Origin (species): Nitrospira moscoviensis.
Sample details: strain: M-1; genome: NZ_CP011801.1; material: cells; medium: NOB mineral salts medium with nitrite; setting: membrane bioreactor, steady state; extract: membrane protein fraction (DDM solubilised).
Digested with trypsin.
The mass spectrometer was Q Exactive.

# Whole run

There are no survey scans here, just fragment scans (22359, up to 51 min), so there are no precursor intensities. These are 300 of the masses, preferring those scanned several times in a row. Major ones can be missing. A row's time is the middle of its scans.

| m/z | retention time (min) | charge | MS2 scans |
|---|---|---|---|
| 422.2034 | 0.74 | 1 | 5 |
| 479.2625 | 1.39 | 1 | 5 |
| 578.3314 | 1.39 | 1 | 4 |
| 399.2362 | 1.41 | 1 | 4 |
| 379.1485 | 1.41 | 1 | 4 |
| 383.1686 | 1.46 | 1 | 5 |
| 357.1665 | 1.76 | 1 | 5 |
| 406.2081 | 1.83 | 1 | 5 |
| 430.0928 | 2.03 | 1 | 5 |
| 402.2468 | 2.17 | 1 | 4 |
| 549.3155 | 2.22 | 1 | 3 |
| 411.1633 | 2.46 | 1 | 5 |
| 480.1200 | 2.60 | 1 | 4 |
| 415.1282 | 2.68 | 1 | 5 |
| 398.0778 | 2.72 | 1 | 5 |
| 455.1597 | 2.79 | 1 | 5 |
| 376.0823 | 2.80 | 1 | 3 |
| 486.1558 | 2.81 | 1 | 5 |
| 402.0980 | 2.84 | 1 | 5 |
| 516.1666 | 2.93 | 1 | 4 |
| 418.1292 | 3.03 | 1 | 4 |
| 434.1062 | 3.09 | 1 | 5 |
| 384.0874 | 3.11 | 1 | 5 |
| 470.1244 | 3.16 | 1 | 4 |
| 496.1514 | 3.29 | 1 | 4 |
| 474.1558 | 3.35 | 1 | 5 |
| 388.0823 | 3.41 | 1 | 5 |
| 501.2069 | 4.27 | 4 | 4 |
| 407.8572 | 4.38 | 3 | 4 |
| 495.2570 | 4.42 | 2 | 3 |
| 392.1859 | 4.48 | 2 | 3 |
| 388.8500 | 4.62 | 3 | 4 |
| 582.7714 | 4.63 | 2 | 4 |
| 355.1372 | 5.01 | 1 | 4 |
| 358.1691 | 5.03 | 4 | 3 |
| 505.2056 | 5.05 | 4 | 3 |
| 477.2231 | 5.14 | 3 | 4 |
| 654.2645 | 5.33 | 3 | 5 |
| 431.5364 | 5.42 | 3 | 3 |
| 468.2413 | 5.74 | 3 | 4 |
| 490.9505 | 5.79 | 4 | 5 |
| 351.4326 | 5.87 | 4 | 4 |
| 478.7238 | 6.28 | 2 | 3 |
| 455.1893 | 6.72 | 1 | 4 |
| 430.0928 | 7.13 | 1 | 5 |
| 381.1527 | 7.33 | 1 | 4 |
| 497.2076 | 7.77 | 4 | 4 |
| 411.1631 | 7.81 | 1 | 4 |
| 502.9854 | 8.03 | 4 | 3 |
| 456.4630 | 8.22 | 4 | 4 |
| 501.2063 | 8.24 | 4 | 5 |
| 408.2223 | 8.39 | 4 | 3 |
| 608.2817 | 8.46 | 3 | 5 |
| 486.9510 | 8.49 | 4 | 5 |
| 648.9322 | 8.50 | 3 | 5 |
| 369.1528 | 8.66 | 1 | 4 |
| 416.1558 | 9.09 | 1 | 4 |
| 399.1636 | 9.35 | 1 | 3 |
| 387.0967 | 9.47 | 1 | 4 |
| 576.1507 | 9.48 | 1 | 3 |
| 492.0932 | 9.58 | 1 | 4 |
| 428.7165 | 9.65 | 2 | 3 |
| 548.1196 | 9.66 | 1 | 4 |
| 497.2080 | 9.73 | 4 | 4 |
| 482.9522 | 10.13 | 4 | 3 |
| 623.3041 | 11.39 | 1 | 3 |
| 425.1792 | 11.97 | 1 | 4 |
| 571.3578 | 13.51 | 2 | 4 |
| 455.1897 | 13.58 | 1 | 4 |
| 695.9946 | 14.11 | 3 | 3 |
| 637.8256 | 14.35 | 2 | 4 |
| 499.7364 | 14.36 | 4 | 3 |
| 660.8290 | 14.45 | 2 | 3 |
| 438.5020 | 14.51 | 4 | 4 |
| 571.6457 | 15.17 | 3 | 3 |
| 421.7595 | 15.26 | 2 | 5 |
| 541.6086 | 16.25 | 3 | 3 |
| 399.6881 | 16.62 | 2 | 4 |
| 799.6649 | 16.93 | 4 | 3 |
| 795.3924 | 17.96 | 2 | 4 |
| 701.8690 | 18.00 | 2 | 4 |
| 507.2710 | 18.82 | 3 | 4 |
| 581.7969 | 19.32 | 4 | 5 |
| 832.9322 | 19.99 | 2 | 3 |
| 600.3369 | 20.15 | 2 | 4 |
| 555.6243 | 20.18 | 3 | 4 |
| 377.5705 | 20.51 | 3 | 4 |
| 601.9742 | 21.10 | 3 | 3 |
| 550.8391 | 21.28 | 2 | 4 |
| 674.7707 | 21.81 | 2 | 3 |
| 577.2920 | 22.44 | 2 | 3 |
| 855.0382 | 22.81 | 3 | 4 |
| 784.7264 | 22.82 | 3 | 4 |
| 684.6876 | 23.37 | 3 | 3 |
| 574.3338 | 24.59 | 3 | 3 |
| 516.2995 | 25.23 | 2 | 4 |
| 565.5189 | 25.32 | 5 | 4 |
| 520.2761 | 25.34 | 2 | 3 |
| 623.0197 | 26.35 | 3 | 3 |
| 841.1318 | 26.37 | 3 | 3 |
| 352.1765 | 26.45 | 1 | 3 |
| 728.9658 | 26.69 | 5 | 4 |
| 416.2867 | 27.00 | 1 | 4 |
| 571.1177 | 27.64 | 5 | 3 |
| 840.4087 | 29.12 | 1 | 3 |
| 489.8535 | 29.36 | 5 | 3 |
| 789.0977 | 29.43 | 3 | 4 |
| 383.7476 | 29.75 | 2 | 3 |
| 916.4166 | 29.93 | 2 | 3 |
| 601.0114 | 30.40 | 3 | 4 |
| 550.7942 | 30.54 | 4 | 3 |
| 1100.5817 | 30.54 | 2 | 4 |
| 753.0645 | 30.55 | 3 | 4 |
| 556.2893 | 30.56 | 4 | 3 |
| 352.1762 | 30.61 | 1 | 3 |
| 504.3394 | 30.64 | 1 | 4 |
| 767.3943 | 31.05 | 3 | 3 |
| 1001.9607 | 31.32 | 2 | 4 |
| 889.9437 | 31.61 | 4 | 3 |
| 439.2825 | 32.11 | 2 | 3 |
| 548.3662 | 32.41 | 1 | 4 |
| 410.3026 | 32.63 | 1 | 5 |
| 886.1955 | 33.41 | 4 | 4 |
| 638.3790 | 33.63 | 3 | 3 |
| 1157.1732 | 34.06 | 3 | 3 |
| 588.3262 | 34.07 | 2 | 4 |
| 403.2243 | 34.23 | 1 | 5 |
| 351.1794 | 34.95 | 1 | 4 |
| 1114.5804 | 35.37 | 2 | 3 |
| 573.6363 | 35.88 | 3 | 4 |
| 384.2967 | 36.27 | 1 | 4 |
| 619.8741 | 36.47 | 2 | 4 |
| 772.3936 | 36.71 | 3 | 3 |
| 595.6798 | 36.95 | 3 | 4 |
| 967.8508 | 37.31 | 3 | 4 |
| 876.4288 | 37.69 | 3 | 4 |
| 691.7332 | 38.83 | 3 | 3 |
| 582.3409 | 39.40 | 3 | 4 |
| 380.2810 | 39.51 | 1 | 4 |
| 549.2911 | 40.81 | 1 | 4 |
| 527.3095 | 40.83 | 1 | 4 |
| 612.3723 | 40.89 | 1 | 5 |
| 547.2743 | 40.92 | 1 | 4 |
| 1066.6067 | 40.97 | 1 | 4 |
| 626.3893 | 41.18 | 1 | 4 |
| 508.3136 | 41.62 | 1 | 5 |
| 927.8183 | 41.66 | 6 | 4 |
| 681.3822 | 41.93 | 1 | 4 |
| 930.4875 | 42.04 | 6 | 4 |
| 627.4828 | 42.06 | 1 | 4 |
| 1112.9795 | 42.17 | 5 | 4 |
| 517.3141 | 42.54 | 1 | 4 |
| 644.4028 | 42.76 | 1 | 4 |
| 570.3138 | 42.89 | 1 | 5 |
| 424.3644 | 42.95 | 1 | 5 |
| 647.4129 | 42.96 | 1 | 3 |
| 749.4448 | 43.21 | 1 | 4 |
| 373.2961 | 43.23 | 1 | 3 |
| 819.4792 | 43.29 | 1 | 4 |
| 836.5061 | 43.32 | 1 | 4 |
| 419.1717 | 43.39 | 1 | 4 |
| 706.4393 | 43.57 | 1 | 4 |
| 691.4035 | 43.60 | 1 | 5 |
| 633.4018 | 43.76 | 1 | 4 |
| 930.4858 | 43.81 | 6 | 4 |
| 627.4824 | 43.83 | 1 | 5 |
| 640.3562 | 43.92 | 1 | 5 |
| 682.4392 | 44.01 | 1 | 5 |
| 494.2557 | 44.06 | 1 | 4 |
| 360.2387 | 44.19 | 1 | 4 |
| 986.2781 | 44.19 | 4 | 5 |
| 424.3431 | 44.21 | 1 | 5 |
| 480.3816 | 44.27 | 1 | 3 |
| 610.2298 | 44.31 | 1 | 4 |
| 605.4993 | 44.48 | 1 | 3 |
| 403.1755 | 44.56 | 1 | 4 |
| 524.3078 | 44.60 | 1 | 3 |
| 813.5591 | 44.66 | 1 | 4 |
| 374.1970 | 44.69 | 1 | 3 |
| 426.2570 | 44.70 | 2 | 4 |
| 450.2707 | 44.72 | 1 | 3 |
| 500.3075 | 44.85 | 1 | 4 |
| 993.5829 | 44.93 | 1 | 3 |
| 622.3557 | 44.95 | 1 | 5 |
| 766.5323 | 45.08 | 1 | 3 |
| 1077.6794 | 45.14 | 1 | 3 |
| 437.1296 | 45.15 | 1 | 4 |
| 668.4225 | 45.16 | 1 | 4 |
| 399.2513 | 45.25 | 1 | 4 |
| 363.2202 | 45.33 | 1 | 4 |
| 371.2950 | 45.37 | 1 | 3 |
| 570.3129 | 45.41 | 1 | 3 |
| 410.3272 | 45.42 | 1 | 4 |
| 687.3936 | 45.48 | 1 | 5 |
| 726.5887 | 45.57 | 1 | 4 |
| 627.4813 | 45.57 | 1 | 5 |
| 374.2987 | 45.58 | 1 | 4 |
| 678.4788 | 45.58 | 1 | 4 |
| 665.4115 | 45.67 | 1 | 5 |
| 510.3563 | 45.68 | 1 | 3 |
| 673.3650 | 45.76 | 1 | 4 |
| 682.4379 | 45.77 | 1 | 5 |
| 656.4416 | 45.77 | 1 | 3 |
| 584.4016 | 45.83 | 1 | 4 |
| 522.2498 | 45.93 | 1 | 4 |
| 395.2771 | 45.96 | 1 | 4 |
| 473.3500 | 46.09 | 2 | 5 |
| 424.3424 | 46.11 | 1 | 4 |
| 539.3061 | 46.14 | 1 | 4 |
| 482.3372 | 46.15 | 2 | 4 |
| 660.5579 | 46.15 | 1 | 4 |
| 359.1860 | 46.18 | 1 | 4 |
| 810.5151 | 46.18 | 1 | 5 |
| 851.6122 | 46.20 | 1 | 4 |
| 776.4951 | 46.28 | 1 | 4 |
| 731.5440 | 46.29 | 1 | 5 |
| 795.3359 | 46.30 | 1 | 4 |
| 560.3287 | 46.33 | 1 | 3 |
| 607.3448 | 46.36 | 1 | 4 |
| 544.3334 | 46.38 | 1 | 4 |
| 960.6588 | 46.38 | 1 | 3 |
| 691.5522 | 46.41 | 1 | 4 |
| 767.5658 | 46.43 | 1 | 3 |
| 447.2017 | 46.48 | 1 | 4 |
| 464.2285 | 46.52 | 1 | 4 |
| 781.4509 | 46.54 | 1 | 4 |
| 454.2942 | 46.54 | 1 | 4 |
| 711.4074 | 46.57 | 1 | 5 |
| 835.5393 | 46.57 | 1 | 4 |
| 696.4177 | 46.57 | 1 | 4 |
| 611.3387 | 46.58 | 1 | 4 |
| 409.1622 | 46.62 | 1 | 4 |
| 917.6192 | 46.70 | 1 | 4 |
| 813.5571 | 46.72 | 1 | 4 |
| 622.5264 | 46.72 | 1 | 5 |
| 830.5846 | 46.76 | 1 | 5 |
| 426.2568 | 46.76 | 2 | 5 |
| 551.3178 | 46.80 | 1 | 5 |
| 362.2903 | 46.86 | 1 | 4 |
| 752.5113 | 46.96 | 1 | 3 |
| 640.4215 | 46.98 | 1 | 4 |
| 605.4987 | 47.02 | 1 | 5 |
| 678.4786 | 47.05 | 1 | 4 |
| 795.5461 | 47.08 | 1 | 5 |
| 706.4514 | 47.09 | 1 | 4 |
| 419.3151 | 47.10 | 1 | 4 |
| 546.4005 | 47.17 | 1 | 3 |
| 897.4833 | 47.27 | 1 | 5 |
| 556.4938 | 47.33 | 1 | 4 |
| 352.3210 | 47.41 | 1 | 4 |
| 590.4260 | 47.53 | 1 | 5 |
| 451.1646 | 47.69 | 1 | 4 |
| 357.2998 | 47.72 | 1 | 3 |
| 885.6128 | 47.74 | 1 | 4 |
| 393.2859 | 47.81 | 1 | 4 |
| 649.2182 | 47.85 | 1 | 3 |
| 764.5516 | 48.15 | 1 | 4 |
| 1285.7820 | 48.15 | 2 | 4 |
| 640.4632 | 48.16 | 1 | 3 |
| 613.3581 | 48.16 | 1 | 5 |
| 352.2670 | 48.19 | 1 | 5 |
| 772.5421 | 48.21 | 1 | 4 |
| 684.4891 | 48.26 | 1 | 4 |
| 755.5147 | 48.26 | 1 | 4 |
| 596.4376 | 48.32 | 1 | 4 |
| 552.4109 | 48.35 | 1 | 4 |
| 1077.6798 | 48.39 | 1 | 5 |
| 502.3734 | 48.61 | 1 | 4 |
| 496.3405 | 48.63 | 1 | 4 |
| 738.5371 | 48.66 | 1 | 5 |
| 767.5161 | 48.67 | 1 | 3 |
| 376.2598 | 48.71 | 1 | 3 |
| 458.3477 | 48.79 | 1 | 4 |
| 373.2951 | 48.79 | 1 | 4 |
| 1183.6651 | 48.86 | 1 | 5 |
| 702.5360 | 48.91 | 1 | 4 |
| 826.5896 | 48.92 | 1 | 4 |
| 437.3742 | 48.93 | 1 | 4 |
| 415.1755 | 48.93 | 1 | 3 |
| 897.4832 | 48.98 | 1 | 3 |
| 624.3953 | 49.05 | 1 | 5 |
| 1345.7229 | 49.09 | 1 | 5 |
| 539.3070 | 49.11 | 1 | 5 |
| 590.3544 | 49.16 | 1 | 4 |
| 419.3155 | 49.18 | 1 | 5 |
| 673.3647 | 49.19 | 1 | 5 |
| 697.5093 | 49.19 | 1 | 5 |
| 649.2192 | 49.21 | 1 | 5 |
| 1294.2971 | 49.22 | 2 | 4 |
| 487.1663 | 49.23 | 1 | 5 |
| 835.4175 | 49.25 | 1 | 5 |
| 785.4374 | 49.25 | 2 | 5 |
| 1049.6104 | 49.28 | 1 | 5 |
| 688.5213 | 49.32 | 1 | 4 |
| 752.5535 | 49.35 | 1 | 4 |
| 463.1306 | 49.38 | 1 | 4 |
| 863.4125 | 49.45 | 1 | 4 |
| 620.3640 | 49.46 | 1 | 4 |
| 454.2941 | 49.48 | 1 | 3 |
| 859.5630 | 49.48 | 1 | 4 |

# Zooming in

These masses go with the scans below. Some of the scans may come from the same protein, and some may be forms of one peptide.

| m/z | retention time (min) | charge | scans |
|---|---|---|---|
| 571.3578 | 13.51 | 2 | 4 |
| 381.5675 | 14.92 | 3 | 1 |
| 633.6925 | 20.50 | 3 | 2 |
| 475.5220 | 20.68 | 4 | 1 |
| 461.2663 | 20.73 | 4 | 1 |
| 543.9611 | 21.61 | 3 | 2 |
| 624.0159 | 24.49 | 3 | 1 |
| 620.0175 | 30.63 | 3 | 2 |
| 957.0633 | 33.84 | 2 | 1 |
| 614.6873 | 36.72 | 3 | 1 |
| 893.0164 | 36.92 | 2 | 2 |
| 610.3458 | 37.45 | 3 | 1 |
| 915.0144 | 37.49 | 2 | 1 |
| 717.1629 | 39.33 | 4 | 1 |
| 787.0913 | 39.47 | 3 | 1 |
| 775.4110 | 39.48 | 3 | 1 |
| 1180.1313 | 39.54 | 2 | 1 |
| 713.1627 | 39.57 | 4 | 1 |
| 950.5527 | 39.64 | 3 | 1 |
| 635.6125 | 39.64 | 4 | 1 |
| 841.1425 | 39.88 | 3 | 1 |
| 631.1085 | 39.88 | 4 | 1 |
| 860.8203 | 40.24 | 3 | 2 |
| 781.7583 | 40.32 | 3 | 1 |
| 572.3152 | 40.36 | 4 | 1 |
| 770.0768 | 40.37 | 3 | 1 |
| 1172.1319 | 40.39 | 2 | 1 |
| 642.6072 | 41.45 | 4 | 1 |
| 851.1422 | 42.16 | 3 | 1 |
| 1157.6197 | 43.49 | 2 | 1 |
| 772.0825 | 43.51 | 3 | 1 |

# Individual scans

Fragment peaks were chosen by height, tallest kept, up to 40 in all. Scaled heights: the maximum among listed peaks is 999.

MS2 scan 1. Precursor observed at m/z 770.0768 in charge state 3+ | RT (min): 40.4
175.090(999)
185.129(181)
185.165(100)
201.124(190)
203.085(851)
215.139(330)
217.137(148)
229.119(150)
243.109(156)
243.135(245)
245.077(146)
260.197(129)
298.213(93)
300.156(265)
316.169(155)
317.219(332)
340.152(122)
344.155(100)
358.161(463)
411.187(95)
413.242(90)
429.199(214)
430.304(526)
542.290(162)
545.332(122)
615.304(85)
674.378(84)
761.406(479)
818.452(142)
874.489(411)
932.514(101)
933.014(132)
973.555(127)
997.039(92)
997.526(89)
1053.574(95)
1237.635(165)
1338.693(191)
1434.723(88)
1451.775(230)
Best hit: no confident match

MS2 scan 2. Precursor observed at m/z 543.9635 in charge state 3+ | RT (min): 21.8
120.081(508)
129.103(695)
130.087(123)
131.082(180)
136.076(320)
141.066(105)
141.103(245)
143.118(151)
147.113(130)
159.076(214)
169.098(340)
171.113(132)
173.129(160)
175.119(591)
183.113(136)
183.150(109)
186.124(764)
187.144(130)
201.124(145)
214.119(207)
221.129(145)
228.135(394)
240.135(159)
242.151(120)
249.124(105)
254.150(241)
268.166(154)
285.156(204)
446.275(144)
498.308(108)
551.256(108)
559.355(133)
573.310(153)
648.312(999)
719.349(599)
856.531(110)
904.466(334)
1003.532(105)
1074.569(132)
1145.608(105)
Best hit: GTLNVAAVK[Carbamidomethyl]APGFGDR (confidence 0.90)
Source protein: Chaperonin GroEL (groEL, A0A0K2G9S5)
Peak identities: 648.312 y6; 186.124 int NV-CO; 719.349 y7; 175.119 y1; 120.081 Imm-F; 228.135 int LN; 169.098 int AP; 904.466 y8; 141.103 int AP-CO; 254.150 b3-H2O; 159.076 b2; 214.119 int NV; 285.156 int NVA; 131.082 a2; 573.310 y11²⁺; 143.118 int VA-CO; 171.113 int VA; 1074.569 y10; 242.151 int VAA; 551.256 y5; 141.066 b2-H2O; 1145.608 y11; 1003.532 y9

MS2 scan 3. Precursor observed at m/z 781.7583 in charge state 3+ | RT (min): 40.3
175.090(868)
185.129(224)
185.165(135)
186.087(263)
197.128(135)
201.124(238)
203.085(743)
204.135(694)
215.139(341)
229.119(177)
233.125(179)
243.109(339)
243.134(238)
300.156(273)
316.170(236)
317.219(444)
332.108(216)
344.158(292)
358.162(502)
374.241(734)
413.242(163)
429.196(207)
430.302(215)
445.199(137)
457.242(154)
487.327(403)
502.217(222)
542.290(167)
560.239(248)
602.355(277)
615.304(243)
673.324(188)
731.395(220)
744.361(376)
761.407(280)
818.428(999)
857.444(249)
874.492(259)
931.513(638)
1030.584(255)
Best hit: unassigned

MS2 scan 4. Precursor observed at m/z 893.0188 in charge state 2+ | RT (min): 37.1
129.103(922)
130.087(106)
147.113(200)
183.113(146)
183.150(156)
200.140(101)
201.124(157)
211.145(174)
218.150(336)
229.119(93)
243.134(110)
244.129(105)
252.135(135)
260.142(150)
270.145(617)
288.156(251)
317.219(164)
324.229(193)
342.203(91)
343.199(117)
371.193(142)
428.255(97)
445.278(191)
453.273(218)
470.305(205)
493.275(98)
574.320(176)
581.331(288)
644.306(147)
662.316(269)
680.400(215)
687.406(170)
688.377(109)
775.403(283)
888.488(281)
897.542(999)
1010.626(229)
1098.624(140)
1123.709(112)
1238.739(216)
Best hit: ISSMKDLLPILEQVAK (confidence 0.99)
Source protein: Chaperonin GroEL (groEL, A0A0K2G9S5)
Peak identities: 897.542 y8; 129.103 y1-H2O; 270.145 b3-H2O; 218.150 y2; 581.331 int PILEQ; 775.403 b7; 888.488 b8; 662.316 b6; 288.156 b3; 1010.626 y9; 453.273 int PILE; 1238.739 y11; 680.400 int PILEQV; 147.113 y1; 324.229 int LLP; 445.278 y4; 574.320 y5; 211.145 int LP; 687.406 y6; 317.219 y3; 201.124 b2; 183.150 int LP-CO; 260.142 int MK; 644.306 b6-H2O; 183.113 b2-H2O; 371.193 int LEQ; 1098.624 b10; 1123.709 y10; 243.134 int LE; 130.087 y1-NH3; 244.129 int KD; 200.140 y2-H2O; 493.275 b9²⁺; 428.255 y4-NH3; 229.119 int DL; 342.203 int DLL

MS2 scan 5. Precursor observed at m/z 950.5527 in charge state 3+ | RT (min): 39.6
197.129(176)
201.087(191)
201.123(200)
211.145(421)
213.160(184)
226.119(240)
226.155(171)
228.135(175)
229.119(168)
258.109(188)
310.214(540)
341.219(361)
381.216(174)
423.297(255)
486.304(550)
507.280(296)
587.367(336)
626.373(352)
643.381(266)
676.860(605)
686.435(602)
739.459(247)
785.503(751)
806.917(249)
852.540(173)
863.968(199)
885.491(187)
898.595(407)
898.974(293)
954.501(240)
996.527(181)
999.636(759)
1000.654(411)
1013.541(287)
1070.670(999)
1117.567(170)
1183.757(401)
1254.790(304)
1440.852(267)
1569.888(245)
Best hit: MGKPLVIIAEEVEGEALATLVVNK[Carbamidomethyl]LR (confidence 0.70)
Source protein: Chaperonin GroEL (groEL, A0A0K2G9S5), if the peptide is right
Peak identities: 1070.670 y9; 999.636 y8; 785.503 y6; 686.435 y5; 310.214 int PLV; 211.145 int PL; 898.595 y7; 1183.757 y10; 626.373 b6; 587.367 y4; 1254.790 y11; 1440.852 y13; 423.297 int PLVI; 739.459 b7; 1569.888 y14; 201.123 int EV-CO; 201.087 int AE; 258.109 int GEA; 213.160 int LV; 852.540 b8; 226.155 int KP; 229.119 int EV

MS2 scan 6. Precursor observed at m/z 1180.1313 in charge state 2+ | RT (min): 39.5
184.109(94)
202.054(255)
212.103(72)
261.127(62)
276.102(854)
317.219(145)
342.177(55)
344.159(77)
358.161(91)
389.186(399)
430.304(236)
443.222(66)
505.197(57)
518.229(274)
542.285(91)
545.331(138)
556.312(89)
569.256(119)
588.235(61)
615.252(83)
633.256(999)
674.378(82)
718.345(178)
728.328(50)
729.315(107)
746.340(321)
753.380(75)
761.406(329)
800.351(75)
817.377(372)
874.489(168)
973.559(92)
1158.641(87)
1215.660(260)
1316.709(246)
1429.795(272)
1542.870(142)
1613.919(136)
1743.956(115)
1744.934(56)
Best hit: [Carbamidomethyl]-AM[Oxidation]LEDIAILTGGQVISEDLGIK (confidence 0.90)
Source protein: Chaperonin GroEL (groEL, A0A0K2G9S5)
Peak identities: 633.256 b5; 276.102 b2; 389.186 b3; 817.377 b7; 761.406 y7; 746.340 b6; 518.229 b4; 1429.795 y14; 1215.660 y12; 1316.709 y13; 430.304 y4; 718.345 a6; 874.489 y8; 317.219 y3; 1542.870 y15; 545.331 y5; 1613.919 y16; 569.256 b5-CH4SO; 973.559 y9; 358.161 int LED; 1158.641 y11; 615.252 b5-H2O; 674.378 y6; 344.159 int TGGQ; 753.380 b7-CH4SO; 212.103 b2-CH4SO; 261.127 int M[Oxidation]L; 505.197 int M[Oxidation]LED; 342.177 int GGQV; 728.328 b6-H2O

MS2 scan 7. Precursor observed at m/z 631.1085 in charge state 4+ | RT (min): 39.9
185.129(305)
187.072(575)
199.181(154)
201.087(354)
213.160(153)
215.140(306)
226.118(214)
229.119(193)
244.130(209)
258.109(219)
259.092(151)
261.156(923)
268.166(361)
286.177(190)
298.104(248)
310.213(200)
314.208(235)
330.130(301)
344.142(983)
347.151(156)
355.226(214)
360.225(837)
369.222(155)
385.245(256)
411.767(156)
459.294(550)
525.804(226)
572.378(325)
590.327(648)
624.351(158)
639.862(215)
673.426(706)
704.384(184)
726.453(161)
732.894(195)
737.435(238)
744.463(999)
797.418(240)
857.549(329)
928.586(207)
Best hit: no confident match

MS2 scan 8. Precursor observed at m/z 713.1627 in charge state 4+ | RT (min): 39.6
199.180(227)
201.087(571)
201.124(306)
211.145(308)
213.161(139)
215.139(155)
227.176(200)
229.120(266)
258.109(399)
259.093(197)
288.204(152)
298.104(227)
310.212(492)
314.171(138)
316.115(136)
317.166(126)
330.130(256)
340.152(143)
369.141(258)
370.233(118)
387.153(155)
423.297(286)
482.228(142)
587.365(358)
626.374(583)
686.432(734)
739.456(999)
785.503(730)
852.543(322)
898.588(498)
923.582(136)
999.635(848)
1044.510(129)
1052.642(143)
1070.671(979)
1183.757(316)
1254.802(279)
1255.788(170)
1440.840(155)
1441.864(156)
Best hit: MGKPLVIIAEEVEGEALATLVVNK[Carbamidomethyl]LR (confidence 0.75)
Source protein: Chaperonin GroEL (groEL, A0A0K2G9S5), if the peptide is right
Peak identities: 739.456 b7; 1070.671 y9; 999.635 y8; 686.432 y5; 785.503 y6; 626.374 b6; 201.087 int AE; 898.588 y7; 310.212 int PLV; 258.109 int GEA; 587.365 y4; 852.543 b8; 1183.757 y10; 211.145 int PL; 201.124 int EV-CO; 423.297 int PLVI; 1254.802 y11; 229.120 int EV; 330.130 int AEE; 199.180 int II-CO; 298.104 int EGE-H2O; 227.176 int II; 259.093 int EE; 387.153 int EGEA; 215.139 int TL; 288.204 y2; 213.161 int LV; 314.171 int IAE; 316.115 int EGE; 923.582 b9; 317.166 b3; 370.233 b7²⁺

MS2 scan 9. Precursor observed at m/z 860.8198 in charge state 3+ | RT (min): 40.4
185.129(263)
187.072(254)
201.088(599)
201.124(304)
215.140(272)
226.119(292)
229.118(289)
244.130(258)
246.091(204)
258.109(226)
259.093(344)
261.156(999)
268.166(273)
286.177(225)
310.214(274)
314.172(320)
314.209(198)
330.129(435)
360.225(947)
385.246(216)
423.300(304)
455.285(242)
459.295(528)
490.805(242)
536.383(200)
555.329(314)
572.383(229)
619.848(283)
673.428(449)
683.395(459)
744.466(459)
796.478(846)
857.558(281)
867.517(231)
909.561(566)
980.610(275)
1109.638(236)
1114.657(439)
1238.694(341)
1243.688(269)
Best hit: MGK[Carbamidomethyl]PLVIIAEEVEGEALATLVVNK (confidence 0.35); else M[Carbamidomethyl]GKPLVIIAEEVEGEALATLVVNK (confidence 0.25); else [Carbamidomethyl]-MGKPLVIIAEEVEGEALATLVVNK (confidence 0.10)
These differ only in where the modification sits.
Source protein: Chaperonin GroEL (groEL, A0A0K2G9S5), if the peptide is right
Peak identities, taking the likeliest candidate: 261.156 y2; 360.225 y3; 796.478 b7; 201.088 int AE; 909.561 b8; 459.295 y4; 683.395 b6; 744.466 y7; 673.428 y6; 1114.657 y11; 330.129 int AEE; 259.093 int EE; 1238.694 b11; 314.172 int IAE; 555.329 b10²⁺; 423.300 int PLVI; 201.124 int EV-CO; 229.118 int EV; 619.848 b11²⁺; 857.558 y8; 980.610 b9; 310.214 int PLV; 268.166 int LAT-H2O; 215.140 int TL; 1243.688 y12; 185.129 int IA; 244.130 y2-NH3; 187.072 int EG; 455.285 b8²⁺; 490.805 b9²⁺; 1109.638 b10; 572.383 y5; 258.109 int GEA; 286.177 int LAT; 385.246 int ATLV; 536.383 int PLVII; 314.209 int TLV

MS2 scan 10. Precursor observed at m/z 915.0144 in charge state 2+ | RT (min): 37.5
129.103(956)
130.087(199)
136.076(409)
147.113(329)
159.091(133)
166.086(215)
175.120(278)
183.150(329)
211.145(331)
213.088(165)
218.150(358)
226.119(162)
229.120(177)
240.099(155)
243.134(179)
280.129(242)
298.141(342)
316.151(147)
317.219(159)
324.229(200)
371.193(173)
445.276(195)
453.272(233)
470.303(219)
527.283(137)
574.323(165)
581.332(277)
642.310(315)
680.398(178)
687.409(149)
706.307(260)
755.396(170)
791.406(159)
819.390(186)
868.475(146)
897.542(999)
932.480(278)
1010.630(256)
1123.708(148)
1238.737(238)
Against scan 4, the neutral mass is about 43.99 Da heavier. Shared peaks include scan 4's y3, y4, y5, y6, y8, y9, y10 and y11. Moved by the same mass: scan 4's b6 to 706.307, b7 to 819.390, b8 to 932.480.
Best hit: [Formyl]-ISSM[Oxidation]KDLLPILEQVAK (confidence 0.85)
Source protein: Chaperonin GroEL (groEL, A0A0K2G9S5)
Peak identities: 897.542 y8; 129.103 y1-H2O; 218.150 y2; 298.141 b3-H2O; 211.145 int LP; 183.150 int LP-CO; 147.113 y1; 642.310 b6-CH4SO; 932.480 b8; 581.332 int PILEQ; 706.307 b6; 1010.630 y9; 1238.737 y11; 453.272 int PILE; 324.229 int LLP; 130.087 y1-NH3; 445.276 y4; 819.390 b7; 243.134 int LE; 680.398 int PILEQV; 229.120 b2; 371.193 int LEQ; 755.396 b7-CH4SO; 574.323 y5; 317.219 y3; 687.409 y6; 1123.708 y10; 316.151 b3; 868.475 b8-CH4SO; 527.283 b5-CH4SO

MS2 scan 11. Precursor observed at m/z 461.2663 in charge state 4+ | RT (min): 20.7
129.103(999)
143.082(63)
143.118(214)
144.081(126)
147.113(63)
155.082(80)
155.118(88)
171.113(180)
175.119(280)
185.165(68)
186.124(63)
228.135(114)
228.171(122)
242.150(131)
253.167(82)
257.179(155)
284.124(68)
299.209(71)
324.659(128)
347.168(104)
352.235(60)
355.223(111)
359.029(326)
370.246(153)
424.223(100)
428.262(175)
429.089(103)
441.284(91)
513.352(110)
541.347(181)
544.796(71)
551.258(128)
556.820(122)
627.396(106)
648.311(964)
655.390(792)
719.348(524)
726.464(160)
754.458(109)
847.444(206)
Compared with scan 2, the neutral mass is about 212.17 Da heavier. Recurring here: that scan's y1, y5, y6 and y7.
Best hit: LRGTLNVAAVKAPGFGDR (confidence 0.99)
Source protein: Chaperonin GroEL (groEL, A0A0K2G9S5)
Peak identities: 648.311 y6; 655.390 b6; 719.348 y7; 175.119 y1; 143.118 int VA-CO; 847.444 y8; 541.347 b5; 171.113 int VA; 428.262 b4; 726.464 a7; 370.246 int AAVK; 242.150 int VAA; 324.659 y6²⁺; 551.258 y5; 228.171 int VK; 228.135 int LN; 513.352 a5; 754.458 b7; 627.396 a6; 347.168 y3; 424.223 y8²⁺; 253.167 b2-NH3; 155.082 int PG; 544.796 y11²⁺; 299.209 int AVK; 143.082 int AA

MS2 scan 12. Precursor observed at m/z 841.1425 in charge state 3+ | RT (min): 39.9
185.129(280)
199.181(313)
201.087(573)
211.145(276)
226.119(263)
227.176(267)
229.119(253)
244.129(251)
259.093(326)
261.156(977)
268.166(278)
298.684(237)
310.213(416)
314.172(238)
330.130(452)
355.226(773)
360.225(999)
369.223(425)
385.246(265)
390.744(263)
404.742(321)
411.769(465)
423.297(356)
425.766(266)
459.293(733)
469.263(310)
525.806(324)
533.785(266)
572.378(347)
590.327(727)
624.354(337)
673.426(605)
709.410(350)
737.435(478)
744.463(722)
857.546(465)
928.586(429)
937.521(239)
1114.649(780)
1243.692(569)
Best hit: no peptide assigned

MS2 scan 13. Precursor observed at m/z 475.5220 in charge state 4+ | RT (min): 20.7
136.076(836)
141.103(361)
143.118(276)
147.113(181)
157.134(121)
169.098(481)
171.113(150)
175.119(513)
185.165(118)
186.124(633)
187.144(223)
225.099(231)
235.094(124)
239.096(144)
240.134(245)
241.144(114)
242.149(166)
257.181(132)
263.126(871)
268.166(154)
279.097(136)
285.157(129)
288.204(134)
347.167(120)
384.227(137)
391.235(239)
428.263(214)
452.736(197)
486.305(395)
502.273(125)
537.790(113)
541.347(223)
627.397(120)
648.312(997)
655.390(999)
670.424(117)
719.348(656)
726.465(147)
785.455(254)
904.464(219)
Relative to scan 11, this peptide measures about 57.02 Da heavier. The peaks in common include scan 11's b4, b5, b6, y1, y3, y6 and y7. Moved by the same mass, divided by the ion's charge: scan 11's y8 to 904.464, y8²⁺ to 452.736.
Best hit: LRGTLNVAAVK[Carbamidomethyl]APGFGDR (confidence 0.90)
Source protein: Chaperonin GroEL (groEL, A0A0K2G9S5)
Peak identities: 655.390 b6; 648.312 y6; 719.348 y7; 175.119 y1; 541.347 b5; 904.464 y8; 428.263 b4; 452.736 y8²⁺; 242.149 int VAA; 285.157 int NVA; 502.273 y9²⁺; 347.167 y3; 627.397 a6; 537.790 y10²⁺

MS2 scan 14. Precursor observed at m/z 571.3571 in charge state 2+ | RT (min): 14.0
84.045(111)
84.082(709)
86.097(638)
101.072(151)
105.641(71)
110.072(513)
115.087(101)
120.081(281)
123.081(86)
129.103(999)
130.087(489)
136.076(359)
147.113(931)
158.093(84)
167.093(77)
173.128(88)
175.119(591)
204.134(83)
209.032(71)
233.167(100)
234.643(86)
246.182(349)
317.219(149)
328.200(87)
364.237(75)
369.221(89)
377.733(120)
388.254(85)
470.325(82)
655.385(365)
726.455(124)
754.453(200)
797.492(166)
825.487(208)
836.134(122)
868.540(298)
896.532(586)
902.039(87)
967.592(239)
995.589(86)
Relative to scan 11, this peptide measures about 700.34 Da lighter. Recurring here: scan 11's b6 and b7. Shifted by that mass: scan 11's y8 to 147.113 (y1 here).
Best hit: LRGTLNVAAVK (confidence 0.99)
Source protein: Chaperonin GroEL (groEL, A0A0K2G9S5)
Peak identities: 129.103 y1-H2O; 147.113 y1; 84.082 Imm-K-NH3; 86.097 Imm-L/I; 896.532 b9; 130.087 y1-NH3; 655.385 b6; 246.182 y2; 868.540 a9; 825.487 b8; 754.453 b7; 797.492 y8-H2O; 317.219 y3; 377.733 b7²⁺; 369.221 b7-NH3²⁺; 328.200 b6²⁺; 995.589 b10; 388.254 y4

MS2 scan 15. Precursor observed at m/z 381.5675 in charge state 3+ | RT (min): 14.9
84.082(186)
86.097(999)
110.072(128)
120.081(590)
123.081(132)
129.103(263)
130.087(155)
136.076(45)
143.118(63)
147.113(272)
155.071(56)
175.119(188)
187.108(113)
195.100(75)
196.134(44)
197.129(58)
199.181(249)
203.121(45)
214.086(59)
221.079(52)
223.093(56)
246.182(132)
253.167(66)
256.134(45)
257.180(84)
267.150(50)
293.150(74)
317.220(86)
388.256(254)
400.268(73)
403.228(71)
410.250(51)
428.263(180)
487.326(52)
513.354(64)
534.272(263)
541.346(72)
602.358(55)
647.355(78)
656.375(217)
Compared with scan 14, this peptide measures about 0.98 Da heavier. Recurring here: scan 14's y1, y2, y3 and y4. Shifted by that mass: scan 14's b6 to 656.375.
Best hit: LRGTLN[Deamidated]VAAVK (confidence 0.99)
Source protein: Chaperonin GroEL (groEL, A0A0K2G9S5)
Peak identities: 86.097 Imm-L/I; 147.113 y1; 129.103 y1-H2O; 388.256 y4; 656.375 b6; 84.082 Imm-K-NH3; 428.263 b4; 130.087 y1-NH3; 246.182 y2; 317.220 y3; 400.268 a4; 541.346 b5; 253.167 b2-NH3; 513.354 a5; 602.358 y6; 487.326 y5; 410.250 b4-H2O

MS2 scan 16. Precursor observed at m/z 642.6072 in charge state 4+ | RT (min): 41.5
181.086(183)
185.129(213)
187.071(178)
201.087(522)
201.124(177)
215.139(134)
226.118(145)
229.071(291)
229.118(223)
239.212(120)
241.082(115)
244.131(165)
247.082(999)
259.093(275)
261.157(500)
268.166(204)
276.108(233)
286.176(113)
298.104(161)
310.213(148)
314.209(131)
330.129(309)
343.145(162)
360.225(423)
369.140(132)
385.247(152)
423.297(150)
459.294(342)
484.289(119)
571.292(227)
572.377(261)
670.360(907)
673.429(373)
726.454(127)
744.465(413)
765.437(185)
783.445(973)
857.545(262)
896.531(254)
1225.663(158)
Best hit: [Formyl]-M[Oxidation]GKPLVIIAEEVEGEALATLVVNK (confidence 0.75); else M[Oxidation]GK[Formyl]PLVIIAEEVEGEALATLVVNK (confidence 0.05)
These differ only in where the modification sits.
Source protein: Chaperonin GroEL (groEL, A0A0K2G9S5), if the peptide is right
Peak identities, taking the likeliest candidate: 783.445 b7; 670.360 b6; 201.087 int AE; 261.157 y2; 360.225 y3; 744.465 y7; 673.429 y6; 459.294 y4; 330.129 int AEE; 259.093 int EE; 857.545 y8; 572.377 y5; 896.531 b8; 571.292 b5; 229.118 int EV; 185.129 int IA; 268.166 int LAT-H2O; 765.437 b7-H2O; 187.071 int EG; 201.124 int EV-CO; 244.131 y2-NH3; 343.145 b3-H2O; 1225.663 b11; 385.247 int ATLV; 423.297 int PLVI; 310.213 int PLV; 215.139 int TL; 314.209 int TLV; 726.454 y7-H2O; 484.289 b9²⁺; 241.082 int EE-H2O; 286.176 int LAT

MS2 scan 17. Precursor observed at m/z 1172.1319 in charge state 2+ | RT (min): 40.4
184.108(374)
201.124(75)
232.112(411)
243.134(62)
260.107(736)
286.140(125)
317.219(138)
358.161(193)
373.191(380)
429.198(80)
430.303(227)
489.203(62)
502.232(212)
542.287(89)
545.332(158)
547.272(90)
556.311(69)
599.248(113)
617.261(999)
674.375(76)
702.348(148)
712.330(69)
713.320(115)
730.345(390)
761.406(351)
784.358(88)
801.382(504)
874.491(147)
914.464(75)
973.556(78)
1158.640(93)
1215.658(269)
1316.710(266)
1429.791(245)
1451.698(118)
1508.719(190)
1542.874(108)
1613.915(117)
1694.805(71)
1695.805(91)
Relative to scan 6, the neutral mass is about 16.00 Da lighter. The peaks in common include that scan's y8, y9, y11, y12, y13, y14, y15 and y16. Shifted by that mass: that scan's b2 to 260.107, b3 to 373.191, b4 to 502.232, b5 to 617.261, b6 to 730.345.
Best hit: [Carbamidomethyl]-AMLEDIAILTGGQVISEDLGIK (confidence 0.70)
Source protein: Chaperonin GroEL (groEL, A0A0K2G9S5), if the peptide is right
Peak identities: 617.261 b5; 260.107 b2; 801.382 b7; 232.112 a2; 730.345 b6; 373.191 b3; 761.406 y7; 1215.658 y12; 1316.710 y13; 1429.791 y14; 430.303 y4; 502.232 b4; 358.161 int LED; 545.332 y5; 702.348 a6; 874.491 y8; 317.219 y3; 286.140 int DLG; 1613.915 y16; 599.248 b5-H2O; 1542.874 y15; 1158.640 y11; 429.198 int EDIA; 973.556 y9; 674.375 y6; 914.464 b8; 201.124 int IS; 712.330 b6-H2O; 243.134 int LE; 489.203 int MLED

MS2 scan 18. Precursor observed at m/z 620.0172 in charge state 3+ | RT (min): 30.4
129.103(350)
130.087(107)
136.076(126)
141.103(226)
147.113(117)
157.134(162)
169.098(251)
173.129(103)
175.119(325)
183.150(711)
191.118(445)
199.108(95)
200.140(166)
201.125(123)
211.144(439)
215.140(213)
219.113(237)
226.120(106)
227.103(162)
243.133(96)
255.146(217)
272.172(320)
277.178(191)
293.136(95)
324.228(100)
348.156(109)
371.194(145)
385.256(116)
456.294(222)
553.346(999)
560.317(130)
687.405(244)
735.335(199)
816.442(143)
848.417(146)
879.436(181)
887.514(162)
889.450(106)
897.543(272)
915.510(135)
Best hit: ISSM[Oxidation]K[Carbamidomethyl]DLLPILEQVAK (confidence 0.20); else [Carbamidomethyl]-ISSM[Oxidation]KDLLPILEQVAK (confidence 0.10); else ISSM[Oxidation]KD[Carbamidomethyl]LLPILEQVAK (confidence 0.05)
These differ only in where the modification sits.
Source protein: Chaperonin GroEL (groEL, A0A0K2G9S5), if the peptide is right
Peak identities, taking the likeliest candidate: 129.103 y1-H2O; 897.543 y8; 687.405 y6; 735.335 b6; 200.140 y2-H2O; 848.417 b7; 371.194 b4-CH4SO; 201.125 b2; 147.113 y1; 130.087 y1-NH3; 173.129 a2; 324.228 int LLP

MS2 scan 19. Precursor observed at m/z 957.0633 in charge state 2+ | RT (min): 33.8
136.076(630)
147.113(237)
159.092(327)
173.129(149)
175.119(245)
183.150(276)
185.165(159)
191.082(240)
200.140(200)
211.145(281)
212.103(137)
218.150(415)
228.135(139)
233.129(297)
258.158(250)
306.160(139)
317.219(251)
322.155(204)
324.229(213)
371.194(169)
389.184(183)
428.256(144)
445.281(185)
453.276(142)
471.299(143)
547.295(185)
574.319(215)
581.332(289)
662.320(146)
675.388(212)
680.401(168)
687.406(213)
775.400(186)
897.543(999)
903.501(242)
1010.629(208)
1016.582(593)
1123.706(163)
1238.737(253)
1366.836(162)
Compared with scan 4, this peptide measures about 128.09 Da heavier. Shared peaks include that scan's y3, y4, y5, y6, y8, y9, y10 and y11. Moved by the same mass: that scan's b7 to 903.501 (b8 here), b8 to 1016.582 (b9 here).
Best hit: KISSMKDLLPILEQVAK (confidence 0.99)
Source protein: Chaperonin GroEL (groEL, A0A0K2G9S5)
Peak identities: 897.543 y8; 1016.582 b9; 218.150 y2; 581.332 int PILEQ; 211.145 int LP; 183.150 int LP-CO; 1238.737 y11; 317.219 y3; 903.501 b8; 147.113 y1; 574.319 y5; 324.229 int LLP; 687.406 y6; 675.388 b6; 1010.629 y9; 200.140 y2-H2O; 445.281 y4; 547.295 b5; 371.194 int LEQ; 680.401 int PILEQV; 1123.706 y10; 1366.836 y12; 428.256 y4-NH3; 228.135 int QV

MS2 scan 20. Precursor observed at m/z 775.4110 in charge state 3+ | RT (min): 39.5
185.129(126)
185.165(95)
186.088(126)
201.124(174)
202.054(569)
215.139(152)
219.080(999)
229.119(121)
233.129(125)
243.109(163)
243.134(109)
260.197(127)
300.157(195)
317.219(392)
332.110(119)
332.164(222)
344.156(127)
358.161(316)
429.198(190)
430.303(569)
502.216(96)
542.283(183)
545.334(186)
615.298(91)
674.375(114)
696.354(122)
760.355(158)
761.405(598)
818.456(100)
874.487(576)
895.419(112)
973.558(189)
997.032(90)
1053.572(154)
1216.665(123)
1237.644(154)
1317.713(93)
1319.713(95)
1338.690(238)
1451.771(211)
Best hit: no confident match

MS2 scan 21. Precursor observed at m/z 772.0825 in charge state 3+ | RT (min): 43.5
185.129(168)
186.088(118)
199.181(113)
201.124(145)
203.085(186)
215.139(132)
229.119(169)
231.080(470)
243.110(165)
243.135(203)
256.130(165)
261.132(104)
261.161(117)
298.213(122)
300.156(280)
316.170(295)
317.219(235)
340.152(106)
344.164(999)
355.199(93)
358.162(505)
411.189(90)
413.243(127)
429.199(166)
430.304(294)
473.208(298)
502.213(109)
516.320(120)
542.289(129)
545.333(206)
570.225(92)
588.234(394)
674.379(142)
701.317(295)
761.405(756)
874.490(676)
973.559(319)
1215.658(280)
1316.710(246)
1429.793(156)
Compared with scan 6, the neutral mass is about 45.02 Da lighter. Shared peaks include that scan's y5, y6, y7, y8, y9, y12, y13 and y14. Moved by the same mass: that scan's b2 to 231.080, b3 to 344.164, b4 to 473.208, b5 to 588.234, b6 to 701.317.
Best hit: [Formyl]-AMLEDIAILTGGQVISEDLGIK (confidence 0.90)
Source protein: Chaperonin GroEL (groEL, A0A0K2G9S5)
Peak identities: 344.164 b3; 761.405 y7; 874.490 y8; 358.162 int LED; 231.080 b2; 588.234 b5; 973.559 y9; 473.208 b4; 316.170 a3; 701.317 b6; 430.304 y4; 1215.658 y12; 300.156 int DIA; 1316.710 y13; 317.219 y3; 545.333 y5; 243.135 int LE; 203.085 a2; 229.119 int DI; 185.129 int IA; 429.199 int EDIA; 243.110 int GGQ; 1429.793 y14; 201.124 int IS; 674.379 y6; 215.139 int LT; 413.243 int DIAI; 298.213 int IAI; 186.088 int GQ; 340.152 int LED-H2O; 570.225 b5-H2O

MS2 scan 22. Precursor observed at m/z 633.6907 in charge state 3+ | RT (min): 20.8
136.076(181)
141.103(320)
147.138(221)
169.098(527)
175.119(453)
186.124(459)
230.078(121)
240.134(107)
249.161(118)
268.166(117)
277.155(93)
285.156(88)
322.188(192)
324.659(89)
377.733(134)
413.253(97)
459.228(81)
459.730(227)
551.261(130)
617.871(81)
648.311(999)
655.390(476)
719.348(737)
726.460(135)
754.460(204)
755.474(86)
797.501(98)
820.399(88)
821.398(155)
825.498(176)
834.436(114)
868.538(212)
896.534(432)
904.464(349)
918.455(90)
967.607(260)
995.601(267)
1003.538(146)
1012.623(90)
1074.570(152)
The same neutral mass as scan 13, in a different charge state and at about the same time. Shared peaks include that scan's b6, y1, y6, y7 and y8.
Best hit: LRGTLNVAAVK[Carbamidomethyl]APGFGDR (confidence 0.90)
Source protein: Chaperonin GroEL (groEL, A0A0K2G9S5)
Peak identities: 648.311 y6; 719.348 y7; 169.098 int AP; 655.390 b6; 175.119 y1; 896.534 b9; 904.464 y8; 141.103 int AP-CO; 995.601 b10; 967.607 a10; 868.538 a9; 754.460 b7; 825.498 b8; 1074.570 y10; 1003.538 y9; 726.460 a7; 377.733 b7²⁺; 551.261 y5; 797.501 a8; 413.253 b8²⁺; 324.659 y6²⁺; 285.156 int NVA; 617.871 b12-NH3²⁺

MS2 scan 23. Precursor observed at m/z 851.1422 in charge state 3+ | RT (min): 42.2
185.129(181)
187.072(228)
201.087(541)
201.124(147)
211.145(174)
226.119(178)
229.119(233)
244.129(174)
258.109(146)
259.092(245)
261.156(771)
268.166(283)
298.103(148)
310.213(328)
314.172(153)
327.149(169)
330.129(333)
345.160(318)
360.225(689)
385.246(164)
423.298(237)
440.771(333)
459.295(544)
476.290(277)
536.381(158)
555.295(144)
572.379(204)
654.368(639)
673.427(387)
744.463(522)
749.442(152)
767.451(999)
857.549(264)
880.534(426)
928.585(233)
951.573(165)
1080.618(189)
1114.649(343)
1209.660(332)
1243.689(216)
Best hit: [Formyl]-MGKPLVIIAEEVEGEALATLVVNK (confidence 0.70)
Source protein: Chaperonin GroEL (groEL, A0A0K2G9S5), if the peptide is right
Peak identities: 767.451 b7; 261.156 y2; 360.225 y3; 654.368 b6; 459.295 y4; 201.087 int AE; 744.463 y7; 880.534 b8; 673.427 y6; 1114.649 y11; 330.129 int AEE; 440.771 b8²⁺; 1209.660 b11; 310.213 int PLV; 345.160 b3; 476.290 b9²⁺; 857.549 y8; 259.092 int EE; 423.298 int PLVI; 229.119 int EV; 928.585 y9; 187.072 int EG; 1243.689 y12; 572.379 y5; 1080.618 b10; 185.129 int IA; 211.145 int PL; 244.129 y2-NH3; 327.149 b3-H2O; 951.573 b9; 385.246 int ATLV; 536.381 int PLVII; 314.172 int IAE; 749.442 b7-H2O; 201.124 int EV-CO; 258.109 int GEA; 555.295 b5

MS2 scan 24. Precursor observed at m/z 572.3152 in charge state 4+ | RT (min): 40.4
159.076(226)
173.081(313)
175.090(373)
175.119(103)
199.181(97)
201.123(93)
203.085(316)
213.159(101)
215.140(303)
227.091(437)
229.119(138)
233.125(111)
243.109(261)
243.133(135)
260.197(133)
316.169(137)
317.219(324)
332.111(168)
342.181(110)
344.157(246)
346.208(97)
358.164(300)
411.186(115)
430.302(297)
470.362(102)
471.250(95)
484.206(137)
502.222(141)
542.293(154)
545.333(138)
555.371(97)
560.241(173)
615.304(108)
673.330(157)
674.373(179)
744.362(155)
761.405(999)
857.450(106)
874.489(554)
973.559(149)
Relative to scan 21, the neutral mass is about 27.99 Da lighter. Shared peaks include scan 21's y3, y4, y5, y6, y7, y8 and y9. Moved by the same mass: scan 21's b2 to 203.085, b3 to 316.169, b5 to 560.241, b6 to 673.330.
Best hit: AMLEDIAILTGGQVISEDLGIK (confidence 0.99)
Source protein: Chaperonin GroEL (groEL, A0A0K2G9S5)
Peak identities: 761.405 y7; 874.489 y8; 175.090 a2; 317.219 y3; 203.085 b2; 215.140 int LT; 358.164 int LED; 430.302 y4; 243.109 int GGQ; 344.157 int TGGQ; 159.076 int TG; 674.373 y6; 560.241 b5; 332.111 int SED; 673.330 b6; 744.362 b7; 973.559 y9; 229.119 int DI; 545.333 y5; 316.169 b3; 243.133 int LE; 260.197 y2; 342.181 int GGQV; 857.450 b8; 213.159 int VI; 201.123 int IS

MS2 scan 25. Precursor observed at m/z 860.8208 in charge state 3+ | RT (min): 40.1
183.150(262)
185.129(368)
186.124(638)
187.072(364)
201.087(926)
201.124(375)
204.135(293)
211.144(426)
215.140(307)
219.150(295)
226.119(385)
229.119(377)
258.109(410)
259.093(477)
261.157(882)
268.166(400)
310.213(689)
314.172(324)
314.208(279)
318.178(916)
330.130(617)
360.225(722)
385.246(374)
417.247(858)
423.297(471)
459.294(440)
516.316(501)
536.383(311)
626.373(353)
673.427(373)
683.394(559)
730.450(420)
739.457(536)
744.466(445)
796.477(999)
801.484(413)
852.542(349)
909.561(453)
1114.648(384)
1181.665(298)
Best hit: unassigned

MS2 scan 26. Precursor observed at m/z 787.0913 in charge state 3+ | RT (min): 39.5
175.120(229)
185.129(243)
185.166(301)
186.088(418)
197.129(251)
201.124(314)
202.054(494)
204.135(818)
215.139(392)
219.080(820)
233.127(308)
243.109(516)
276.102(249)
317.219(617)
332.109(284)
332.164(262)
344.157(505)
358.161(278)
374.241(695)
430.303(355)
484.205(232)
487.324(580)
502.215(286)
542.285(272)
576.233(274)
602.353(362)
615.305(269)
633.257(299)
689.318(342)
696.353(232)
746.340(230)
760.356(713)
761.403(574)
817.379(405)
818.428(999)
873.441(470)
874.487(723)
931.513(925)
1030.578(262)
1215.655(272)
Best hit: no confident match

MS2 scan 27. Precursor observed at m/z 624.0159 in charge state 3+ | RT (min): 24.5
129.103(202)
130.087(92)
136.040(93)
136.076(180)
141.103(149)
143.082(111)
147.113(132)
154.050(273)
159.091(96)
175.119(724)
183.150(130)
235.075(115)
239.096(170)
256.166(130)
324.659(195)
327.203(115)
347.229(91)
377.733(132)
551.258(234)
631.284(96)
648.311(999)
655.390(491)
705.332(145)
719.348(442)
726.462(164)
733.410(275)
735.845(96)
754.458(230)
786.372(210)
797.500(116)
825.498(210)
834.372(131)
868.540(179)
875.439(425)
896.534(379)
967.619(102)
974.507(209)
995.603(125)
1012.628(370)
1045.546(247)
Against scan 11, the neutral mass is about 27.99 Da heavier. Shared peaks include that scan's b6, b7, y1, y5, y6, y6²⁺ and y7. Moved by the same mass: that scan's y8 to 875.439.
Best hit: LRGTLNVAAVK[Formyl]APGFGDR (confidence 0.90)
Source protein: Chaperonin GroEL (groEL, A0A0K2G9S5)
Peak identities: 648.311 y6; 175.119 y1; 655.390 b6; 719.348 y7; 875.439 y8; 896.534 b9; 1045.546 y10; 551.258 y5; 754.458 b7; 825.498 b8; 974.507 y9; 324.659 y6²⁺; 868.540 a9; 726.462 a7; 377.733 b7²⁺; 256.166 int VK[Formyl]; 995.603 b10; 797.500 a8; 327.203 int LNV; 143.082 int AA; 631.284 y6-NH3

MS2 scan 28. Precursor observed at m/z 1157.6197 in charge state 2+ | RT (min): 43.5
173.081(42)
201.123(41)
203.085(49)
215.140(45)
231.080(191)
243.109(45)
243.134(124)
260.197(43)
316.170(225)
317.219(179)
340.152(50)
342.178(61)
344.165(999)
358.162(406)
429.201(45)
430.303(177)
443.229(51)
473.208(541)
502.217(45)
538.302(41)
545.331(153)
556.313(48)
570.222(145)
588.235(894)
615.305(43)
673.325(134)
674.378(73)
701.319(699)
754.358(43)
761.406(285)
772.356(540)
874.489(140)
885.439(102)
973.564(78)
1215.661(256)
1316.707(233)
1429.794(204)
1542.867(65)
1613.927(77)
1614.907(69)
Same neutral mass as scan 21, in a different charge state and at about the same time. Recurring here: that scan's y5, y6, y7, y8, y9, y12, y13 and y14.
Best hit: [Formyl]-AMLEDIAILTGGQVISEDLGIK (confidence 0.90)
Source protein: Chaperonin GroEL (groEL, A0A0K2G9S5)
Peak identities: 344.165 b3; 588.235 b5; 701.319 b6; 473.208 b4; 772.356 b7; 358.162 int LED; 761.406 y7; 1215.661 y12; 1316.707 y13; 316.170 a3; 1429.794 y14; 231.080 b2; 317.219 y3; 430.303 y4; 545.331 y5; 570.222 b5-H2O; 874.489 y8; 673.325 a6; 243.134 int LE; 885.439 b8; 973.564 y9; 1613.927 y16; 674.378 y6; 1542.867 y15; 342.178 int GGQV; 340.152 int LED-H2O; 203.085 a2; 429.201 int EDIA; 243.109 int GGQ; 215.140 int LT; 260.197 y2; 201.123 int IS

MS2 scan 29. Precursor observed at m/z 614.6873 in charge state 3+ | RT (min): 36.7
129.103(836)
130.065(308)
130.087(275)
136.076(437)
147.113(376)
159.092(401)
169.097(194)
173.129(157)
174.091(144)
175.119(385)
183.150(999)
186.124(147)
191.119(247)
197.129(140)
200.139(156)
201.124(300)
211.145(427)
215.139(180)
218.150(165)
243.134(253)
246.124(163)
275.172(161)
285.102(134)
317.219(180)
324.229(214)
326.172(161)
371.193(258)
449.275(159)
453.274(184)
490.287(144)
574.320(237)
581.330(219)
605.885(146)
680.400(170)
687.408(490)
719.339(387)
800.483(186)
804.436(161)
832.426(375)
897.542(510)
Best hit: ISSMK[Carbamidomethyl]DLLPILEQVAK (confidence 0.30); else [Carbamidomethyl]-ISSMKDLLPILEQVAK (confidence 0.30); else ISSMKD[Carbamidomethyl]LLPILEQVAK (confidence 0.10); else ISSM[Carbamidomethyl]KDLLPILEQVAK (confidence 0.05)
These differ only in where the modification sits.
Source protein: Chaperonin GroEL (groEL, A0A0K2G9S5), if the peptide is right
Peak identities, taking the likeliest candidate: 129.103 y1-H2O; 897.542 y8; 687.408 y6; 719.339 b6; 147.113 y1; 832.426 b7; 201.124 b2; 130.087 y1-NH3; 371.193 int LEQ; 574.320 y5; 581.330 int PILEQ; 324.229 int LLP; 800.483 y7; 453.274 int PILE; 317.219 y3; 680.400 int PILEQV; 218.150 y2; 804.436 b14-NH3²⁺; 449.275 y8²⁺; 173.129 a2; 200.139 y2-H2O

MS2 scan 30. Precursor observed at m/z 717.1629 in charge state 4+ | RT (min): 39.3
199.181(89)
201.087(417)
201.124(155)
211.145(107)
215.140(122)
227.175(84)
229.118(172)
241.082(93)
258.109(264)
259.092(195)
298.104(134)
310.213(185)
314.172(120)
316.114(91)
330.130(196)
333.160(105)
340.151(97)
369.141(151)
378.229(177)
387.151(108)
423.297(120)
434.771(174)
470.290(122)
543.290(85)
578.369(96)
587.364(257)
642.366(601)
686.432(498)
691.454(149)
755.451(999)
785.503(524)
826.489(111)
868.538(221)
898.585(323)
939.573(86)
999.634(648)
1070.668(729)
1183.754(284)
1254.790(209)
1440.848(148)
Best hit: M[Oxidation]GKPLVIIAEEVEGEALATLVVNK[Carbamidomethyl]LR (confidence 0.70)
Source protein: Chaperonin GroEL (groEL, A0A0K2G9S5), if the peptide is right
Peak identities: 755.451 b7; 1070.668 y9; 999.634 y8; 642.366 b6; 785.503 y6; 686.432 y5; 201.087 int AE; 898.585 y7; 1183.754 y10; 258.109 int GEA; 587.364 y4; 868.538 b8; 1254.790 y11; 330.130 int AEE; 259.092 int EE; 310.213 int PLV; 378.229 b7²⁺; 434.771 b8²⁺; 229.118 int EV; 201.124 int EV-CO; 691.454 b7-CH4SO; 1440.848 y13; 298.104 int EGE-H2O; 470.290 b9²⁺; 215.140 int TL; 423.297 int PLVI; 314.172 int IAE; 387.151 int EGEA; 211.145 int PL; 333.160 b3; 578.369 b6-CH4SO; 241.082 int EE-H2O; 316.114 int EGE; 199.181 int II-CO; 939.573 b9; 227.175 int II

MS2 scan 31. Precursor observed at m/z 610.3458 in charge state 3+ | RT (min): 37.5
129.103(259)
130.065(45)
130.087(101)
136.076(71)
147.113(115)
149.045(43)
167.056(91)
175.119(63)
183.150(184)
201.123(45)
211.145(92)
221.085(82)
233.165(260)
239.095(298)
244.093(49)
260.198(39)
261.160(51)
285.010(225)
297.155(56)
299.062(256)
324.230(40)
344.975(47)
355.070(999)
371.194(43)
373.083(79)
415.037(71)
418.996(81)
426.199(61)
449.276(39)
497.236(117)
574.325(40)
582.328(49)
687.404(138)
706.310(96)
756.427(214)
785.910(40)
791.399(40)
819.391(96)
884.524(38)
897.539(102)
Best hit: [Formyl]-ISSM[Oxidation]KDLLPILEQVAK (confidence 0.30)
Source protein: Chaperonin GroEL (groEL, A0A0K2G9S5), if the peptide is right
Peak identities: 129.103 y1-H2O; 687.404 y6; 147.113 y1; 897.539 y8; 130.087 y1-NH3; 706.310 b6; 819.391 b7; 201.123 a2; 574.325 y5; 791.399 a7; 449.276 y8²⁺

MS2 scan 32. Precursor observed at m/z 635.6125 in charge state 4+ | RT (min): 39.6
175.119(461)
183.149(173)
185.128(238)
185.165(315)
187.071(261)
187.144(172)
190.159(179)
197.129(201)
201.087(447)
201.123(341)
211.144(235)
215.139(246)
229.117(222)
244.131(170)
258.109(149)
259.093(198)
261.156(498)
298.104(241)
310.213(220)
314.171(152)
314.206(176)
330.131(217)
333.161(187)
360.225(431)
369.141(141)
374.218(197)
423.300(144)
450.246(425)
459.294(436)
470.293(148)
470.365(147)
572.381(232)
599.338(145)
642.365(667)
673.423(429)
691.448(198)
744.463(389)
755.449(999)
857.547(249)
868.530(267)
Best hit: M[Oxidation]GKPLVIIAEEVEGEALATLVVNK (confidence 0.90)
Source protein: Chaperonin GroEL (groEL, A0A0K2G9S5)
Peak identities: 755.449 b7; 642.365 b6; 261.156 y2; 201.087 int AE; 459.294 y4; 360.225 y3; 673.423 y6; 744.463 y7; 201.123 int EV-CO; 868.530 b8; 187.071 int EG; 857.547 y8; 215.139 int TL; 185.128 int IA; 211.144 int PL; 572.381 y5; 229.117 int EV; 310.213 int PLV; 330.131 int AEE; 197.129 int TL-H2O; 259.093 int EE; 691.448 b7-CH4SO; 333.161 b3; 314.206 int TLV; 183.149 int PL-CO; 187.144 int TL-CO; 244.131 y2-NH3; 314.171 int IAE; 258.109 int GEA; 470.293 b9²⁺; 599.338 b11²⁺; 423.300 int PLVI

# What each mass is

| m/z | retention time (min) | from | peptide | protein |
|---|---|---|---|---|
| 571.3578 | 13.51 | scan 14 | LRGTLNVAAVK | groEL |
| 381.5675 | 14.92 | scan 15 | LRGTLN[Deamidated]VAAVK | groEL |
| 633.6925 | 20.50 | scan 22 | LRGTLNVAAVK[Carbamidomethyl]APGFGDR | groEL |
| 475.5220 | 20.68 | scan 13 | LRGTLNVAAVK[Carbamidomethyl]APGFGDR | groEL |
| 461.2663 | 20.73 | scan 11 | LRGTLNVAAVKAPGFGDR | groEL |
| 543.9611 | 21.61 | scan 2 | GTLNVAAVK[Carbamidomethyl]APGFGDR | groEL |
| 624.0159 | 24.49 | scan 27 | LRGTLNVAAVK[Formyl]APGFGDR | groEL |
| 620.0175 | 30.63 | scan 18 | ISSM[Oxidation]K[Carbamidomethyl]DLLPILEQVAK (only a guess) | groEL, if the peptide is right |
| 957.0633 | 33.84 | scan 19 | KISSMKDLLPILEQVAK | groEL |
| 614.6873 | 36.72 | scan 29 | ISSMK[Carbamidomethyl]DLLPILEQVAK (only a guess) | groEL, if the peptide is right |
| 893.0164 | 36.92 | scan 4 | ISSMKDLLPILEQVAK | groEL |
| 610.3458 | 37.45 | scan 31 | [Formyl]-ISSM[Oxidation]KDLLPILEQVAK (only a guess) | groEL, if the peptide is right |
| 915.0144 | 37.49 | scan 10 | [Formyl]-ISSM[Oxidation]KDLLPILEQVAK | groEL |
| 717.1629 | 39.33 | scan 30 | M[Oxidation]GKPLVIIAEEVEGEALATLVVNK[Carbamidomethyl]LR (uncertain) | groEL, if the peptide is right |
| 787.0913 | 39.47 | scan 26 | unlabelled | - |
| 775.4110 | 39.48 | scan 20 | unlabelled | - |
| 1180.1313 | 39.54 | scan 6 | [Carbamidomethyl]-AM[Oxidation]LEDIAILTGGQVISEDLGIK | groEL |
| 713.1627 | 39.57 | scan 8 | MGKPLVIIAEEVEGEALATLVVNK[Carbamidomethyl]LR (uncertain) | groEL, if the peptide is right |
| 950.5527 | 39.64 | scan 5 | MGKPLVIIAEEVEGEALATLVVNK[Carbamidomethyl]LR (uncertain) | groEL, if the peptide is right |
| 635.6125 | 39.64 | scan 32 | M[Oxidation]GKPLVIIAEEVEGEALATLVVNK | groEL |
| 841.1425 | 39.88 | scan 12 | unlabelled | - |
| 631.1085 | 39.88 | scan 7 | unlabelled | - |
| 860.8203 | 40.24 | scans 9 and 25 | MGK[Carbamidomethyl]PLVIIAEEVEGEALATLVVNK (only a guess) | groEL, if the peptide is right |
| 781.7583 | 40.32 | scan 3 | unlabelled | - |
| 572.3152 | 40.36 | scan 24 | AMLEDIAILTGGQVISEDLGIK | groEL |
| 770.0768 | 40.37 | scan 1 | unlabelled | - |
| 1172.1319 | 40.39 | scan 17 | [Carbamidomethyl]-AMLEDIAILTGGQVISEDLGIK (uncertain) | groEL, if the peptide is right |
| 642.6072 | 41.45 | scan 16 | [Formyl]-M[Oxidation]GKPLVIIAEEVEGEALATLVVNK (uncertain) | groEL, if the peptide is right |
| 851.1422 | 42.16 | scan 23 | [Formyl]-MGKPLVIIAEEVEGEALATLVVNK (uncertain) | groEL, if the peptide is right |
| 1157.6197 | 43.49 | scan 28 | [Formyl]-AMLEDIAILTGGQVISEDLGIK | groEL |
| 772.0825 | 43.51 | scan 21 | [Formyl]-AMLEDIAILTGGQVISEDLGIK | groEL |

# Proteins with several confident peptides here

- Scans 2, 4, 6, 10, 11, 13, 14, 15, 19, 21, 22, 24, 27, 28 and 32: 7 peptides of Chaperonin GroEL (groEL, A0A0K2G9S5). These scans cover residues 225-283 and 286-307 of its 545 residues. Scans 5, 8, 9, 16, 17, 18, 23, 29, 30 and 31 may belong here too.